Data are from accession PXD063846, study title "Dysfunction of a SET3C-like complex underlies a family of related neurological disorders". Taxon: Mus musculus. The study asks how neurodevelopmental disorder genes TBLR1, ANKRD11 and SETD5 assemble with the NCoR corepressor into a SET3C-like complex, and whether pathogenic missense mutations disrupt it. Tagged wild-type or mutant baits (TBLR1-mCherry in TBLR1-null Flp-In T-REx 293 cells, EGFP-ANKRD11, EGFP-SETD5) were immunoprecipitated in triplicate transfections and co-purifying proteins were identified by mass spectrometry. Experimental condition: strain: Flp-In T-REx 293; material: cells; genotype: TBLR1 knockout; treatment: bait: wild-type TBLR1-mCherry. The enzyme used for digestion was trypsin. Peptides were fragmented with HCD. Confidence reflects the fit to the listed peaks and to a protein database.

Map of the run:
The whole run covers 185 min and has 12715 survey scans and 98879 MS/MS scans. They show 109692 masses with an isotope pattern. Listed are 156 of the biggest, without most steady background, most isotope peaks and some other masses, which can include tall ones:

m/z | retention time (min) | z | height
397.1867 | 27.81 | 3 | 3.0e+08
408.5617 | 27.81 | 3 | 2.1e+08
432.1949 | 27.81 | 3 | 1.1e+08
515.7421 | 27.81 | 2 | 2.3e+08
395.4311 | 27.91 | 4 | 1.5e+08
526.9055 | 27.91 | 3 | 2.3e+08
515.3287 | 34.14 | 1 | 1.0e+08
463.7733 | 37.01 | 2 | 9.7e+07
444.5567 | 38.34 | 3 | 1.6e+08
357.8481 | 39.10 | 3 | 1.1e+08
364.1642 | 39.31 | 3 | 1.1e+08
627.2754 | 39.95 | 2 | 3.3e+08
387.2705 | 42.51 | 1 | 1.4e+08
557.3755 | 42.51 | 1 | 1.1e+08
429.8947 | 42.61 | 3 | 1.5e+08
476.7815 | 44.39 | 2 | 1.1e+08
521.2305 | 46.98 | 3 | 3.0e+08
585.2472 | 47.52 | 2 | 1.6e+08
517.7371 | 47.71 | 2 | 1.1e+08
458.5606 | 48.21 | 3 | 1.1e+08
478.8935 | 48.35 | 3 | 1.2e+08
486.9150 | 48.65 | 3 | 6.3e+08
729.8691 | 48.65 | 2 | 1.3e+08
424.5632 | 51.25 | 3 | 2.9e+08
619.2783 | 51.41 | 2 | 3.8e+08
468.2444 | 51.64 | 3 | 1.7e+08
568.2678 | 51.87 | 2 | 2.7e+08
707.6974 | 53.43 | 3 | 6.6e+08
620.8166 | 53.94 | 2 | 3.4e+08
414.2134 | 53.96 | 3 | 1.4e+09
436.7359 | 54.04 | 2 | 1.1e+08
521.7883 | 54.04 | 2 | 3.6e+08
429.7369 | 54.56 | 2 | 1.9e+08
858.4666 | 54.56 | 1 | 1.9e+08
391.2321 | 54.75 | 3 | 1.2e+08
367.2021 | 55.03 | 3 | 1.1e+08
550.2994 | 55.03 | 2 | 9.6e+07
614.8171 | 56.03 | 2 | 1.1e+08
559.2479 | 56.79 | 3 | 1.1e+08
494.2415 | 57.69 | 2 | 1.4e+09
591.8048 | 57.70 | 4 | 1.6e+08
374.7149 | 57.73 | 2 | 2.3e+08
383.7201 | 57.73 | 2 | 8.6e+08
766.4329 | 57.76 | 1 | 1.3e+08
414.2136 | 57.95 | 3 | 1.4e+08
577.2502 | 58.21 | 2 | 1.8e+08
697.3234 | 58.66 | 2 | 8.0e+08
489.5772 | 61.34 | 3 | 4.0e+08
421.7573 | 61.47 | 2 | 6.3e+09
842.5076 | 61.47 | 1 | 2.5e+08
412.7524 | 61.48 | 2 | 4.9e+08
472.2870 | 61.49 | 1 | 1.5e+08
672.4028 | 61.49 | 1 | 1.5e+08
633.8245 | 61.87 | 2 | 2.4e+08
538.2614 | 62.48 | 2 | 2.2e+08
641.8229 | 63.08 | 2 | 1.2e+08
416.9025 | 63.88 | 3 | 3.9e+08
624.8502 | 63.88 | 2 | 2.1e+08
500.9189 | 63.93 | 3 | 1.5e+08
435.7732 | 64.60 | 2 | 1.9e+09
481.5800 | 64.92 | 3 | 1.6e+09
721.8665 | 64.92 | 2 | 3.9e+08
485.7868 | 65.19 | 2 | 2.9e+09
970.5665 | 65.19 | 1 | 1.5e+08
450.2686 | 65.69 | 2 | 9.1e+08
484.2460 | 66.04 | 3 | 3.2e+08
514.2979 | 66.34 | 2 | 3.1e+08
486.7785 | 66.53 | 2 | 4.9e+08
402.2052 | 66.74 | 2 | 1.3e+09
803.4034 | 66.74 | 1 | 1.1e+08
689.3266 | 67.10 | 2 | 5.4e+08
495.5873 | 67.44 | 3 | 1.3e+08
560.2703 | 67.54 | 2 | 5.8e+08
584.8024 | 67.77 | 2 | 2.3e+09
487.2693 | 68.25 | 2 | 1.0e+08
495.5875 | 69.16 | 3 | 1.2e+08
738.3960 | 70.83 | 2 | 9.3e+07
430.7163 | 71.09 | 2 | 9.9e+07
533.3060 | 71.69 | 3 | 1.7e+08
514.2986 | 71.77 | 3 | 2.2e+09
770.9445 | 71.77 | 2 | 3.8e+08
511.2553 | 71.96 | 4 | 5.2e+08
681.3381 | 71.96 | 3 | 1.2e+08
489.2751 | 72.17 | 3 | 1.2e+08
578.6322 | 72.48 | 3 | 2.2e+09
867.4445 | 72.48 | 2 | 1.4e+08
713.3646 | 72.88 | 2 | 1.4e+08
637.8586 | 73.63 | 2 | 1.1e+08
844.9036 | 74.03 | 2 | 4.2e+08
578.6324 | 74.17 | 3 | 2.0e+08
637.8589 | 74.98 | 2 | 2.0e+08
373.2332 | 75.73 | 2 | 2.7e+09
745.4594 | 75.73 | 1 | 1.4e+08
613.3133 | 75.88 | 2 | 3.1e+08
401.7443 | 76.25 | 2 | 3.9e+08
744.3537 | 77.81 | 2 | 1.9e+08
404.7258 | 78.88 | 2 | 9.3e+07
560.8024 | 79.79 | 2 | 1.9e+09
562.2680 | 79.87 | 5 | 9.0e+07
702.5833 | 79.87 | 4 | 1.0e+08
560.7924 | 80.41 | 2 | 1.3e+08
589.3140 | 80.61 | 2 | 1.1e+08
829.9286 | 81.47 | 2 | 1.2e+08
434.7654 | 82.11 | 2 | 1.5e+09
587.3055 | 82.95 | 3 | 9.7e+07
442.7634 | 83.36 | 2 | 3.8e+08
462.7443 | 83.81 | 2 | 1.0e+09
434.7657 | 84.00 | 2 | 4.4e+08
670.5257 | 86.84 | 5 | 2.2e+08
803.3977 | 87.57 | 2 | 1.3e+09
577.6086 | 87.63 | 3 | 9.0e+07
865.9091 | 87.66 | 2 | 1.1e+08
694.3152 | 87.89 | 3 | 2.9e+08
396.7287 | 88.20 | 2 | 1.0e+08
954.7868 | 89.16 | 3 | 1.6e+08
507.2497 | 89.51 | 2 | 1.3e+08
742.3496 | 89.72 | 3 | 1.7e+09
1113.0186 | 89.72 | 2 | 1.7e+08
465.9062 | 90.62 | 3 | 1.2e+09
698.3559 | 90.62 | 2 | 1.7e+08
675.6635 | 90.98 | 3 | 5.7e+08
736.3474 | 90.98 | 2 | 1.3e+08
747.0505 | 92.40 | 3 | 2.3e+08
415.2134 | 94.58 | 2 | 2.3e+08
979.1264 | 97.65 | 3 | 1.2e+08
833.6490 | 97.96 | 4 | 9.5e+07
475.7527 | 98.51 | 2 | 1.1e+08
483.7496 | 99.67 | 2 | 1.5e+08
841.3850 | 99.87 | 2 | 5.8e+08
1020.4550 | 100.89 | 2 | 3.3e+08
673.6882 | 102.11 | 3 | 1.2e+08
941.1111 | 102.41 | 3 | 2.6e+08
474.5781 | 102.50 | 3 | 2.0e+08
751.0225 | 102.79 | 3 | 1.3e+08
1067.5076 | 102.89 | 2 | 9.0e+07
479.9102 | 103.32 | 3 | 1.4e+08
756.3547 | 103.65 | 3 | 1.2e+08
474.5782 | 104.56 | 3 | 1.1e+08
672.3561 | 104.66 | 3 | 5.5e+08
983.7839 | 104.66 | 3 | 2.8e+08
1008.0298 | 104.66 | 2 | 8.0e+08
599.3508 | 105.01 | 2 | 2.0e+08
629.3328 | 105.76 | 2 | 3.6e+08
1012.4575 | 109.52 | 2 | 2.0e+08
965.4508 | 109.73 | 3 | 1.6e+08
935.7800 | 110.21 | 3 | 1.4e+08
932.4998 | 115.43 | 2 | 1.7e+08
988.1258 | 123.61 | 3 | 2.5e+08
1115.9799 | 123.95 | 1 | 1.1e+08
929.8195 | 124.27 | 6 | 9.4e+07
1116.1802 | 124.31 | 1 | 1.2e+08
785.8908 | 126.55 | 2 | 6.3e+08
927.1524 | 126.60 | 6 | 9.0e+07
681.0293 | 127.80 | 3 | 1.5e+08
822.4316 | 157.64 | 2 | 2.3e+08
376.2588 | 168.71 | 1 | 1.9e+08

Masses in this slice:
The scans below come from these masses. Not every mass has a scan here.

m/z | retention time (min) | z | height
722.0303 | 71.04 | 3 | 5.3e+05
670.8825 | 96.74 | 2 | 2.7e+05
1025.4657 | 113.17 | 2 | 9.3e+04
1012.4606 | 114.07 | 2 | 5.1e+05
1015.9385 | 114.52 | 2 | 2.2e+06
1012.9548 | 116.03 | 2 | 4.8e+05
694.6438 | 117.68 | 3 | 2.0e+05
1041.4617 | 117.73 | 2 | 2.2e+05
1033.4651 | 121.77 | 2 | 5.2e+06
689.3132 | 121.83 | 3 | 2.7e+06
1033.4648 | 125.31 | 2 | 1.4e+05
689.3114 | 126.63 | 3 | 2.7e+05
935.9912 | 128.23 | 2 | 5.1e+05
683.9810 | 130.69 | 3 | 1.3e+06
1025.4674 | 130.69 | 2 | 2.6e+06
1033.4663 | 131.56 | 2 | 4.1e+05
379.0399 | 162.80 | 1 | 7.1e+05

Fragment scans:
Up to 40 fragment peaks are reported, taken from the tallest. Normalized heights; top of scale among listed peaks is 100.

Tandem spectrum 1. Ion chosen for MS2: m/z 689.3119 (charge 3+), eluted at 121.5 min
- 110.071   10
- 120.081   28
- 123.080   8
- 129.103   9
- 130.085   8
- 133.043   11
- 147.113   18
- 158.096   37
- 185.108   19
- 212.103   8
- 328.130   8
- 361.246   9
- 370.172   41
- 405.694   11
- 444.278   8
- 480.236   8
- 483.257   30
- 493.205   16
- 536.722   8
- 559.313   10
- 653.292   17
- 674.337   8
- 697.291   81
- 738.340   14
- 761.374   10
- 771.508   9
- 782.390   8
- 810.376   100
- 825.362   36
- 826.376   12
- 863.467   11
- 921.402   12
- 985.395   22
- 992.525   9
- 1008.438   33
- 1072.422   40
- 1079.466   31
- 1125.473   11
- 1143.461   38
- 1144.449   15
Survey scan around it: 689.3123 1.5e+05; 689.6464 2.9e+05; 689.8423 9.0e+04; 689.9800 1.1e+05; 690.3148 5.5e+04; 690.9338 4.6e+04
Peak labels: 147.113 is y1 +K | 361.246 is y3 +TL | 738.340 is y6 +DDM[+15.9949] | 825.362 is y7 +S | 985.395 is y8 +C[+57.0215] | 493.205 is y8^2 | 1072.422 is y9 +S | 536.722 is y9^2 | 1143.461 is y10 +A | 328.130 is b2 +[+26.0157]-WD | 697.291 is b6 | 810.376 is b7 +L | 129.103 is y1-18 | 130.085 is y1-17 | 444.278 is y4-64 | 674.337 is y6-64 | 921.402 is y8-64 | 1079.466 is y10-64 | 1125.473 is y10-18 | 185.108 is a1 | 370.172 is internal PTGN | 483.257 is internal PTGNL | 133.043 is C(cam) immonium
Peptide: [+26.0157]-WDPTGNLLASC[+57.0215]SDDM[+15.9949]TLK (confidence 0.85) / none of these (confidence 0.15)

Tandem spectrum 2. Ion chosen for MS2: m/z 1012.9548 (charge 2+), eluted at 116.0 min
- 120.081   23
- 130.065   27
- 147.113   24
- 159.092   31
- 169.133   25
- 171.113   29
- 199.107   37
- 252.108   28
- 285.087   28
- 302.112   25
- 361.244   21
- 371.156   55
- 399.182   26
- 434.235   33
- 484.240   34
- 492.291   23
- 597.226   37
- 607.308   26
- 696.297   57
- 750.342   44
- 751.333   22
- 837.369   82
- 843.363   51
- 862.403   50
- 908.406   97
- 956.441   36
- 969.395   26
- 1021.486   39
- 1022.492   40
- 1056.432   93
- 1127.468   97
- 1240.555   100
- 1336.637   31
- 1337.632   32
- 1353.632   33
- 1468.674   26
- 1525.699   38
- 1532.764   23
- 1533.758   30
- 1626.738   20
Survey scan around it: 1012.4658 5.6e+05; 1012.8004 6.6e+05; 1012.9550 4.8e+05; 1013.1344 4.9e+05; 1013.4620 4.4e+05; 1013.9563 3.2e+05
Peak labels: 147.113 is y1 +K | 361.244 is y3 +TL | 492.291 is y4 +M | 607.308 is y5 +D | 969.395 is y8 +C[+57.0215]SD | 1056.432 is y9 +S | 1127.468 is y10 +A | 1240.555 is y11 +L | 1353.632 is y12 +L | 1468.674 is y13 +N[+0.9840] | 1525.699 is y14 +G | 1626.738 is y15 +T | 862.403 is y16^2 +P | 302.112 is b2 +WD | 1336.637 is y12-17 | 171.113 is internal PT-28 | 199.107 is internal PT | 371.156 is internal DPTG | 484.240 is internal PTGN[+0.9840]L | 159.092 is W immonium | 1337.632 is y12-17 isotope
Peptide: WDPTGN[+0.9840]LLASC[+57.0215]SDDMTLK (confidence 0.99)

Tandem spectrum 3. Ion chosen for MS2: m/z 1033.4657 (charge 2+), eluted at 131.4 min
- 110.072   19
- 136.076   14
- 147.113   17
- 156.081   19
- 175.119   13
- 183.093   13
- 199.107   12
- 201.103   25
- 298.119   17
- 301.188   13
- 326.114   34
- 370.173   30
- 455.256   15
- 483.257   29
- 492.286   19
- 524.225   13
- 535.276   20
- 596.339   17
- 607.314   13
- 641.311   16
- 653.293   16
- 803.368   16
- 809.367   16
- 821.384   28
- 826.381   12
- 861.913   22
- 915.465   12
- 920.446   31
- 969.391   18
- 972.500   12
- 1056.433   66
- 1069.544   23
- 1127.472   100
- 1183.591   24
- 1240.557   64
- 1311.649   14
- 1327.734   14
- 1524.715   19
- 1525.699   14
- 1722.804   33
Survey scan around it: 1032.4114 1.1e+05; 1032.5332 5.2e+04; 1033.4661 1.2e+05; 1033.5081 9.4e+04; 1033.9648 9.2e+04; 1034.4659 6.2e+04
Against scan 2, the neutral mass is about 41.02 Da heavier. Shared peaks include scan 2's y1, y4, y5, y8, y9, y10 and y11.
Peak labels: 147.113 is y1 +K | 492.286 is y4 +MTL | 607.314 is y5 +D | 809.367 is y7 +SD | 969.391 is y8 +C[+57.0215] | 1056.433 is y9 +S | 1127.472 is y10 +A | 1240.557 is y11 +L | 1524.715 is y14 +GNL | 1722.804 is y16 +PT | 861.913 is y16^2 | 826.381 is b7 | 326.114 is b2-18 | 201.103 is a1 | 199.107 is internal PT | 370.173 is internal PTGN | 483.257 is internal PTGNL | 596.339 is internal PTGNLL
Peptide: [+42.0106]-WDPTGNLLASC[+57.0215]SDDMTLK (confidence 0.80) / none of these (confidence 0.20)

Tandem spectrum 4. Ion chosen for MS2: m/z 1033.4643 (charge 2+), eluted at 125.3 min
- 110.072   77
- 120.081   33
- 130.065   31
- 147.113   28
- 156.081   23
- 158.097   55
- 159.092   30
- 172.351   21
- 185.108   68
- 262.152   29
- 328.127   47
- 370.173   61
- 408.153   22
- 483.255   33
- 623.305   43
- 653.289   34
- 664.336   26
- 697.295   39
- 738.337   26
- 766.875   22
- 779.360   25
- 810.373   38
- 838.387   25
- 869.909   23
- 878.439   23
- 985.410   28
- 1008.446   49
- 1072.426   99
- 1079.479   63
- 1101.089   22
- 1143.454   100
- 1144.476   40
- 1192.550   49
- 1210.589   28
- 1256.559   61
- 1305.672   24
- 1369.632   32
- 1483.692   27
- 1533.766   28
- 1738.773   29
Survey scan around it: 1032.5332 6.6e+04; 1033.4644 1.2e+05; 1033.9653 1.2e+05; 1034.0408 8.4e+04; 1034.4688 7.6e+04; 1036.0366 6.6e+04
Same neutral mass as scan 1, in a different charge state, but 4 min later. Recurring here: that scan's b2, b6, b7, y1, y6, y8, y9 and y10.
Peak labels: 147.113 is y1 +K | 623.305 is y5 | 738.337 is y6 +D | 985.410 is y8 +C[+57.0215]S | 1072.426 is y9 +S | 1143.454 is y10 +A | 1256.559 is y11 +L | 1369.632 is y12 +L | 1483.692 is y13 +N | 1738.773 is y16 +PTG | 869.909 is y16^2 | 328.127 is b2 +[+26.0157]-WD | 697.295 is b6 | 810.373 is b7 +L | 1192.550 is y11-64 | 185.108 is a1 | 370.173 is internal PTGN | 483.255 is internal PTGNL | 159.092 is W immonium
Peptide: [+26.0157]-WDPTGNLLASC[+57.0215]SDDM[+15.9949]TLK (confidence 0.85) / none of these (confidence 0.15)

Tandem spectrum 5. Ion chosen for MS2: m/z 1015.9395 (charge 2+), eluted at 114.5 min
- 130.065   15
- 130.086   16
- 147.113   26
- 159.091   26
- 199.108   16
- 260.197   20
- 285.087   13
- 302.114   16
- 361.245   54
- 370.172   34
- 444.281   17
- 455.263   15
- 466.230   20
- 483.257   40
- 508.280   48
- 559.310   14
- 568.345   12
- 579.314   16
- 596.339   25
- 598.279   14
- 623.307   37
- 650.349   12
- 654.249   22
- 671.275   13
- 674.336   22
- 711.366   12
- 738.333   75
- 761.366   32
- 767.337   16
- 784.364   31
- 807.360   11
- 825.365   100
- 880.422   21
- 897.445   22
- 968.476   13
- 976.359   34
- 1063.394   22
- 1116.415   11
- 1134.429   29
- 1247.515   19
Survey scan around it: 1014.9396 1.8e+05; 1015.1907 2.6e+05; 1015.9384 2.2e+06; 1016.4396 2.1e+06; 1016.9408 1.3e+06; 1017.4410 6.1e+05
Relative to scan 1, the neutral mass is about 35.05 Da lighter. Shared peaks include scan 1's y1, y3, y6 and y7.
Peak labels: 147.113 is y1 +K | 260.197 is y2 +L | 361.245 is y3 +T | 508.280 is y4 +M[+15.9949] | 623.307 is y5 +D | 738.333 is y6 +D | 825.365 is y7 +S | 976.359 is y8 +C[+47.9847] | 1063.394 is y9 +S | 1134.429 is y10 +A | 1247.515 is y11 +L | 302.114 is b2 +WD | 671.275 is b6 | 784.364 is b7 +L | 897.445 is b8 +L | 968.476 is b9 +A | 130.086 is y1-17 | 444.281 is y4-64 | 559.310 is y5-64 | 674.336 is y6-64 | 761.366 is y7-64 | 807.360 is y7-18 | 1116.415 is y10-18 | 654.249 is b6-17 | 767.337 is b7-17 | 880.422 is b8-17 | 199.108 is internal PT | 370.172 is internal PTGN | 483.257 is internal PTGNL | 596.339 is internal PTGNLL | 159.091 is W immonium
Peptide: WDPTGNLLASC[+47.9847]SDDM[+15.9949]TLK (confidence 0.90)

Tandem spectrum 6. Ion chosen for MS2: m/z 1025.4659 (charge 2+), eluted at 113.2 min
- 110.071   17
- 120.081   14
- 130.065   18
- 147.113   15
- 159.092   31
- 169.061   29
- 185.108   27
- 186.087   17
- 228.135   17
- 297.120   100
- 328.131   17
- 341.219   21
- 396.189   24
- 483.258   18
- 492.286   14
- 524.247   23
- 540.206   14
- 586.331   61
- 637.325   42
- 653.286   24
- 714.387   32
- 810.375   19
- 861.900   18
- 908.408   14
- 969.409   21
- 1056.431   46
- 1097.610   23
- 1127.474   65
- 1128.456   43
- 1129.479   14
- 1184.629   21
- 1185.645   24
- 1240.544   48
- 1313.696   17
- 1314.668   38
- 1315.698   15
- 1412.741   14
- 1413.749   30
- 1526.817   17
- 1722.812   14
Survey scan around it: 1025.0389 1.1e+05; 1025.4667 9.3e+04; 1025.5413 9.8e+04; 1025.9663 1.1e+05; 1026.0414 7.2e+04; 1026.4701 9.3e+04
Peak labels: 147.113 is y1 +K | 492.286 is y4 +MTL | 969.409 is y8 | 1056.431 is y9 +S | 1127.474 is y10 +A | 1240.544 is y11 +L | 1722.812 is y16 | 861.900 is y16^2 | 328.131 is b2 +[+26.0157]-WD | 810.375 is b7 | 185.108 is a1 | 341.219 is internal NLL | 483.258 is internal PTGNL | 159.092 is W immonium
Peptide: [+26.0157]-WDPTGNLLASC[+57.0215]SDDMTLK (confidence 0.40) / none of these (confidence 0.60)

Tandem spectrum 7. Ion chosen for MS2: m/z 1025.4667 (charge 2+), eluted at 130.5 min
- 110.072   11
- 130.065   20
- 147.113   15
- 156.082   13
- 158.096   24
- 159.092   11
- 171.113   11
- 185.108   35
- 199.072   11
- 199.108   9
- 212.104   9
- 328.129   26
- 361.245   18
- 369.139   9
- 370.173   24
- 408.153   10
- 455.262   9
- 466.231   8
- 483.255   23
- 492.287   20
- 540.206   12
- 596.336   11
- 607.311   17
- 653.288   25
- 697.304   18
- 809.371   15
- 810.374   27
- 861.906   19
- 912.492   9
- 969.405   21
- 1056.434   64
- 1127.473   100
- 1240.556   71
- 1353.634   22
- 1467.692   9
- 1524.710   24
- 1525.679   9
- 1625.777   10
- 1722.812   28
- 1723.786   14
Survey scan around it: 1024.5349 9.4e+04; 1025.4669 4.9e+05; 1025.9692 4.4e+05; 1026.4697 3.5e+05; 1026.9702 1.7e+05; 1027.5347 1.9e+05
Relative to scan 1, this peptide measures about 16.00 Da lighter. Shared peaks include scan 1's b2, b6, b7, y1 and y3. Moved by the same mass: that scan's y7 to 809.371, y8 to 969.405, y9 to 1056.434, y10 to 1127.473.
Peak labels: 147.113 is y1 +K | 361.245 is y3 +TL | 492.287 is y4 +M | 607.311 is y5 +D | 809.371 is y7 +SD | 969.405 is y8 +C[+57.0215] | 1056.434 is y9 +S | 1127.473 is y10 +A | 1240.556 is y11 +L | 1353.634 is y12 +L | 1467.692 is y13 +N | 1524.710 is y14 +G | 1722.812 is y16 +PT | 861.906 is y16^2 | 328.129 is b2 +[+26.0157]-WD | 697.304 is b6 | 810.374 is b7 +L | 185.108 is a1 | 171.113 is internal PT-28 | 199.108 is internal PT | 370.173 is internal PTGN | 483.255 is internal PTGNL | 159.092 is W immonium
Peptide: [+26.0157]-WDPTGNLLASC[+57.0215]SDDMTLK (confidence 0.85) / none of these (confidence 0.15)

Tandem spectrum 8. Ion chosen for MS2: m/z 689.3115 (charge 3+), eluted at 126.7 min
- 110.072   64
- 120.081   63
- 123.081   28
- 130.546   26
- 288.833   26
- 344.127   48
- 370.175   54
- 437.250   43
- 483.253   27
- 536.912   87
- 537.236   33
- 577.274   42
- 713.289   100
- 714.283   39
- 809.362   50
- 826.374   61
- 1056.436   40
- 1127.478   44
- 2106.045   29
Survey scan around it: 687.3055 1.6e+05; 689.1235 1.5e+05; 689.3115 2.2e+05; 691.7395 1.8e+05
Peak labels: 809.362 is y7 | 1056.436 is y9 +SC[+57.0215] | 1127.478 is y10 +A | 344.127 is b2 +[+42.0106]-WD | 713.289 is b6 | 826.374 is b7 +L | 370.175 is internal PTGN
Peptide: [+42.0106]-WDPTGNLLASC[+57.0215]SDDMTLK (confidence 0.40) / none of these (confidence 0.60)

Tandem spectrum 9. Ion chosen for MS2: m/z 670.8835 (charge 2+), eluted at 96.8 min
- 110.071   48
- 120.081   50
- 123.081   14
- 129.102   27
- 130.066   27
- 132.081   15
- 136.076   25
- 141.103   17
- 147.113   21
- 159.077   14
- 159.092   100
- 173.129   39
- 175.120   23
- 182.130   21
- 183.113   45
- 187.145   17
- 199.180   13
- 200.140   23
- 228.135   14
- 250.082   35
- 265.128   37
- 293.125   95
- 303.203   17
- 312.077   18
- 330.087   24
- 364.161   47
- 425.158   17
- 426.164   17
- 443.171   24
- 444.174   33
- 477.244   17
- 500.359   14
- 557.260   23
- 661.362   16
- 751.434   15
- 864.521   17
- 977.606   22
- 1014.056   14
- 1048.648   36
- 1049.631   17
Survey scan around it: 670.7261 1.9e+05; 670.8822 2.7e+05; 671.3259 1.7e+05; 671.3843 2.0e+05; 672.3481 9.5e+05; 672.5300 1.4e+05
Peak labels: 147.113 is y1 +K | 303.203 is y3 +GV | 751.434 is y7 | 864.521 is y8 +L | 977.606 is y9 +L | 1048.648 is y10 +A | 293.125 is b2 +[+26.0157]-EH | 364.161 is b3 +A | 477.244 is b4 +L | 661.362 is b6 +LA | 129.102 is y1-18 | 265.128 is a2 | 110.071 is H immonium | 136.076 is Y immonium
Peptide: [+26.0157]-EHALLAYTLGVK (confidence 0.85) / none of these (confidence 0.15)

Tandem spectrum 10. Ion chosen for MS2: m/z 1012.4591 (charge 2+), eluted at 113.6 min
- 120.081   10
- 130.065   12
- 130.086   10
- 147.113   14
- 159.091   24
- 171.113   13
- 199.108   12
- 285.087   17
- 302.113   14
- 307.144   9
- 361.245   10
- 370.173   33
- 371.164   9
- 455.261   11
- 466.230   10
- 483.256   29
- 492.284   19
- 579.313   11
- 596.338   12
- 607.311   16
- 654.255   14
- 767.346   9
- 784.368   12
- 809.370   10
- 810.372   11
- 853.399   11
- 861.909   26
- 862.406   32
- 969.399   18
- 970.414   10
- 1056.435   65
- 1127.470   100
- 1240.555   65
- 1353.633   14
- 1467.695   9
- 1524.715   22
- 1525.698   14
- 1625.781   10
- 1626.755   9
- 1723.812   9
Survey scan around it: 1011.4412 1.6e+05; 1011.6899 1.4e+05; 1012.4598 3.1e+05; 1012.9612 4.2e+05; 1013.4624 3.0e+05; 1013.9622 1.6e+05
Against scan 2, this peptide measures about 0.99 Da lighter. Recurring here: scan 2's y3, y4, y5, y8, y9, y10, y11 and y12. Moved by the same mass, divided by the ion's charge: scan 2's y13 to 1467.695, y14 to 1524.715, y16^2 to 861.909.
Peak labels: 147.113 is y1 +K | 361.245 is y3 +TL | 492.284 is y4 +M | 607.311 is y5 +D | 809.370 is y7 +SD | 969.399 is y8 +C[+57.0215] | 1056.435 is y9 +S | 1127.470 is y10 +A | 1240.555 is y11 +L | 1353.633 is y12 +L | 1467.695 is y13 +N | 1524.715 is y14 +G | 861.909 is y16^2 +PT | 302.113 is b2 +WD | 784.368 is b7 | 130.086 is y1-17 | 853.399 is y16-17^2 | 654.255 is b6-17 | 767.346 is b7-17 | 371.164 is a3 | 171.113 is internal PT-28 | 199.108 is internal PT | 370.173 is internal PTGN | 483.256 is internal PTGNL | 596.338 is internal PTGNLL | 159.091 is W immonium | 862.406 is y16^2 isotope
Peptide: WDPTGNLLASC[+57.0215]SDDMTLK (confidence 0.99)

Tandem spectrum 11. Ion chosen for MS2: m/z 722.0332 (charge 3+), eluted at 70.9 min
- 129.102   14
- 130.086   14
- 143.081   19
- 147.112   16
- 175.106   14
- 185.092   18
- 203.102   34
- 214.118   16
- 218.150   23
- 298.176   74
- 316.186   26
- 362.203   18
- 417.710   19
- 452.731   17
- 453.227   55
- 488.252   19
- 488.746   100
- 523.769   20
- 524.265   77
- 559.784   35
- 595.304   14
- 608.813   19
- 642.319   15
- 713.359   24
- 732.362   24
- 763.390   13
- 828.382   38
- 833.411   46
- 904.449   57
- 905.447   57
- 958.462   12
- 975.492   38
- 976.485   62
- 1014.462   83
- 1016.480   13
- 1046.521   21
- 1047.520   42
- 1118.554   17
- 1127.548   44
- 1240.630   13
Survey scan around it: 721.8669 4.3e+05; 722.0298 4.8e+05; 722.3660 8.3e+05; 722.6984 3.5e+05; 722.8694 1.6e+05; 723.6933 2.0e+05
Peak labels: 147.112 is y1 +K | 452.731 is y8^2 | 595.304 is y10^2 +RE | 904.449 is b9 | 975.492 is b10 +A | 129.102 is y1-18 | 130.086 is y1-17 | 1016.480 is y9-17 | 905.447 is b9 isotope
Peptide: TLLTDSATTARELC[+57.0215]NALADK (confidence 0.55) / none of these (confidence 0.45)

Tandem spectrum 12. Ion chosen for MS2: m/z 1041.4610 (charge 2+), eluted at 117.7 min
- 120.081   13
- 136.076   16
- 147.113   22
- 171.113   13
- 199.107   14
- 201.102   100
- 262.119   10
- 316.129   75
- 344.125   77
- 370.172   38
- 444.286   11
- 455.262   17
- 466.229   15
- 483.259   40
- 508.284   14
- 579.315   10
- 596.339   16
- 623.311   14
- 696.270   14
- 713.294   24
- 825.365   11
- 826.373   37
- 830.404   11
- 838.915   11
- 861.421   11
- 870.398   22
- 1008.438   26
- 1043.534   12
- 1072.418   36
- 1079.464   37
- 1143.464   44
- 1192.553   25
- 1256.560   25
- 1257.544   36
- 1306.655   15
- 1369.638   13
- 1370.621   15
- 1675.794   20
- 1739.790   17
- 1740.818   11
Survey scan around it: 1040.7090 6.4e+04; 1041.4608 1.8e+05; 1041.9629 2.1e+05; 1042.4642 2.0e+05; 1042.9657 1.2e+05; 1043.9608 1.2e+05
Compared with scan 4, this peptide measures about 15.99 Da heavier. Shared peaks include scan 4's y1, y5, y9, y10, y11 and y12. Shifted by that mass: scan 4's b2 to 344.125, b6 to 713.294, b7 to 826.373.
Peak labels: 147.113 is y1 +K | 508.284 is y4 +M[+15.9949]TL | 623.311 is y5 +D | 825.365 is y7 +SD | 1072.418 is y9 +SC[+57.0215] | 1143.464 is y10 +A | 1256.560 is y11 +L | 1369.638 is y12 +L | 344.125 is b2 +[+42.0106]-WD | 713.294 is b6 | 826.373 is b7 +L | 1257.544 is b11 | 444.286 is y4-64 | 1008.438 is y9-64 | 1079.464 is y10-64 | 1192.553 is y11-64 | 696.270 is b6-17 | 201.102 is a1 | 316.129 is a2 | 171.113 is internal PT-28 | 199.107 is internal PT | 370.172 is internal PTGN | 483.259 is internal PTGNL | 596.339 is internal PTGNLL
Peptide: [+42.0106]-WDPTGNLLASC[+57.0215]SDDM[+15.9949]TLK (confidence 0.90)

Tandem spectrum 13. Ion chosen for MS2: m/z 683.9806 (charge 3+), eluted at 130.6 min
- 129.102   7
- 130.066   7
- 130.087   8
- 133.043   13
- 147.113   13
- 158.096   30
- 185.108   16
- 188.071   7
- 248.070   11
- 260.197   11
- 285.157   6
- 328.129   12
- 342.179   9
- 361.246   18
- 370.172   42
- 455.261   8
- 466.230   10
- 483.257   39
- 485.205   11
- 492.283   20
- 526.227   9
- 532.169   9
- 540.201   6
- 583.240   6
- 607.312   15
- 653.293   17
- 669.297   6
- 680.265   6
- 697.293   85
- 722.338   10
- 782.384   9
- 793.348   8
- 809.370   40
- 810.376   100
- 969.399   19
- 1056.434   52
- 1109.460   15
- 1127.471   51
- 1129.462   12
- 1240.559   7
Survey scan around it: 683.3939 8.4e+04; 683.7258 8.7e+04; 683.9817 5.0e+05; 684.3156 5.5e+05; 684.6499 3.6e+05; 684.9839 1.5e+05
The same neutral mass as scan 7, at another charge and at about the same time. Recurring here: scan 7's y3, y4, y5, y7, y8, y9, y10 and y11.
Peak labels: 147.113 is y1 +K | 260.197 is y2 +L | 361.246 is y3 +T | 492.283 is y4 +M | 607.312 is y5 +D | 722.338 is y6 +D | 809.370 is y7 +S | 969.399 is y8 +C[+57.0215] | 485.205 is y8^2 | 1056.434 is y9 +S | 1127.471 is y10 +A | 1240.559 is y11 +L | 328.129 is b2 +[+26.0157]-WD | 526.227 is b4 +PT | 697.293 is b6 +GN | 810.376 is b7 +L | 129.102 is y1-18 | 130.087 is y1-17 | 1109.460 is y10-18 | 680.265 is b6-17 | 793.348 is b7-17 | 185.108 is a1 | 669.297 is a6 | 782.384 is a7 | 248.070 is internal SC[+57.0215] | 285.157 is internal GNL | 370.172 is internal PTGN | 483.257 is internal PTGNL | 133.043 is C(cam) immonium
Peptide: [+26.0157]-WDPTGNLLASC[+57.0215]SDDMTLK (confidence 0.85) / none of these (confidence 0.15)

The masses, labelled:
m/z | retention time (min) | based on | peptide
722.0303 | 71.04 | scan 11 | TLLTDSATTARELC[+57.0215]NALADK (uncertain)
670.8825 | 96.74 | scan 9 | [+26.0157]-EHALLAYTLGVK
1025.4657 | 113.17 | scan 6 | [+26.0157]-WDPTGNLLASC[+57.0215]SDDMTLK (only a guess)
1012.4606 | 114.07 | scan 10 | WDPTGNLLASC[+57.0215]SDDMTLK
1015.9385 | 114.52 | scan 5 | WDPTGNLLASC[+47.9847]SDDM[+15.9949]TLK
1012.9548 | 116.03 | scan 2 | WDPTGN[+0.9840]LLASC[+57.0215]SDDMTLK
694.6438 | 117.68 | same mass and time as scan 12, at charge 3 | [+42.0106]-WDPTGNLLASC[+57.0215]SDDM[+15.9949]TLK
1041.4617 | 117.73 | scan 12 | [+42.0106]-WDPTGNLLASC[+57.0215]SDDM[+15.9949]TLK
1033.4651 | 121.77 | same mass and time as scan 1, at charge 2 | [+26.0157]-WDPTGNLLASC[+57.0215]SDDM[+15.9949]TLK
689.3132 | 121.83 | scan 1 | [+26.0157]-WDPTGNLLASC[+57.0215]SDDM[+15.9949]TLK
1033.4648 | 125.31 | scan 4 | [+26.0157]-WDPTGNLLASC[+57.0215]SDDM[+15.9949]TLK
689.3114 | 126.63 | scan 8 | [+42.0106]-WDPTGNLLASC[+57.0215]SDDMTLK (only a guess)
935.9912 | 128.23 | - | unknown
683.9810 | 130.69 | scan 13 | [+26.0157]-WDPTGNLLASC[+57.0215]SDDMTLK
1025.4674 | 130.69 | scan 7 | [+26.0157]-WDPTGNLLASC[+57.0215]SDDMTLK
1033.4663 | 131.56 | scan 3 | [+42.0106]-WDPTGNLLASC[+57.0215]SDDMTLK (uncertain)
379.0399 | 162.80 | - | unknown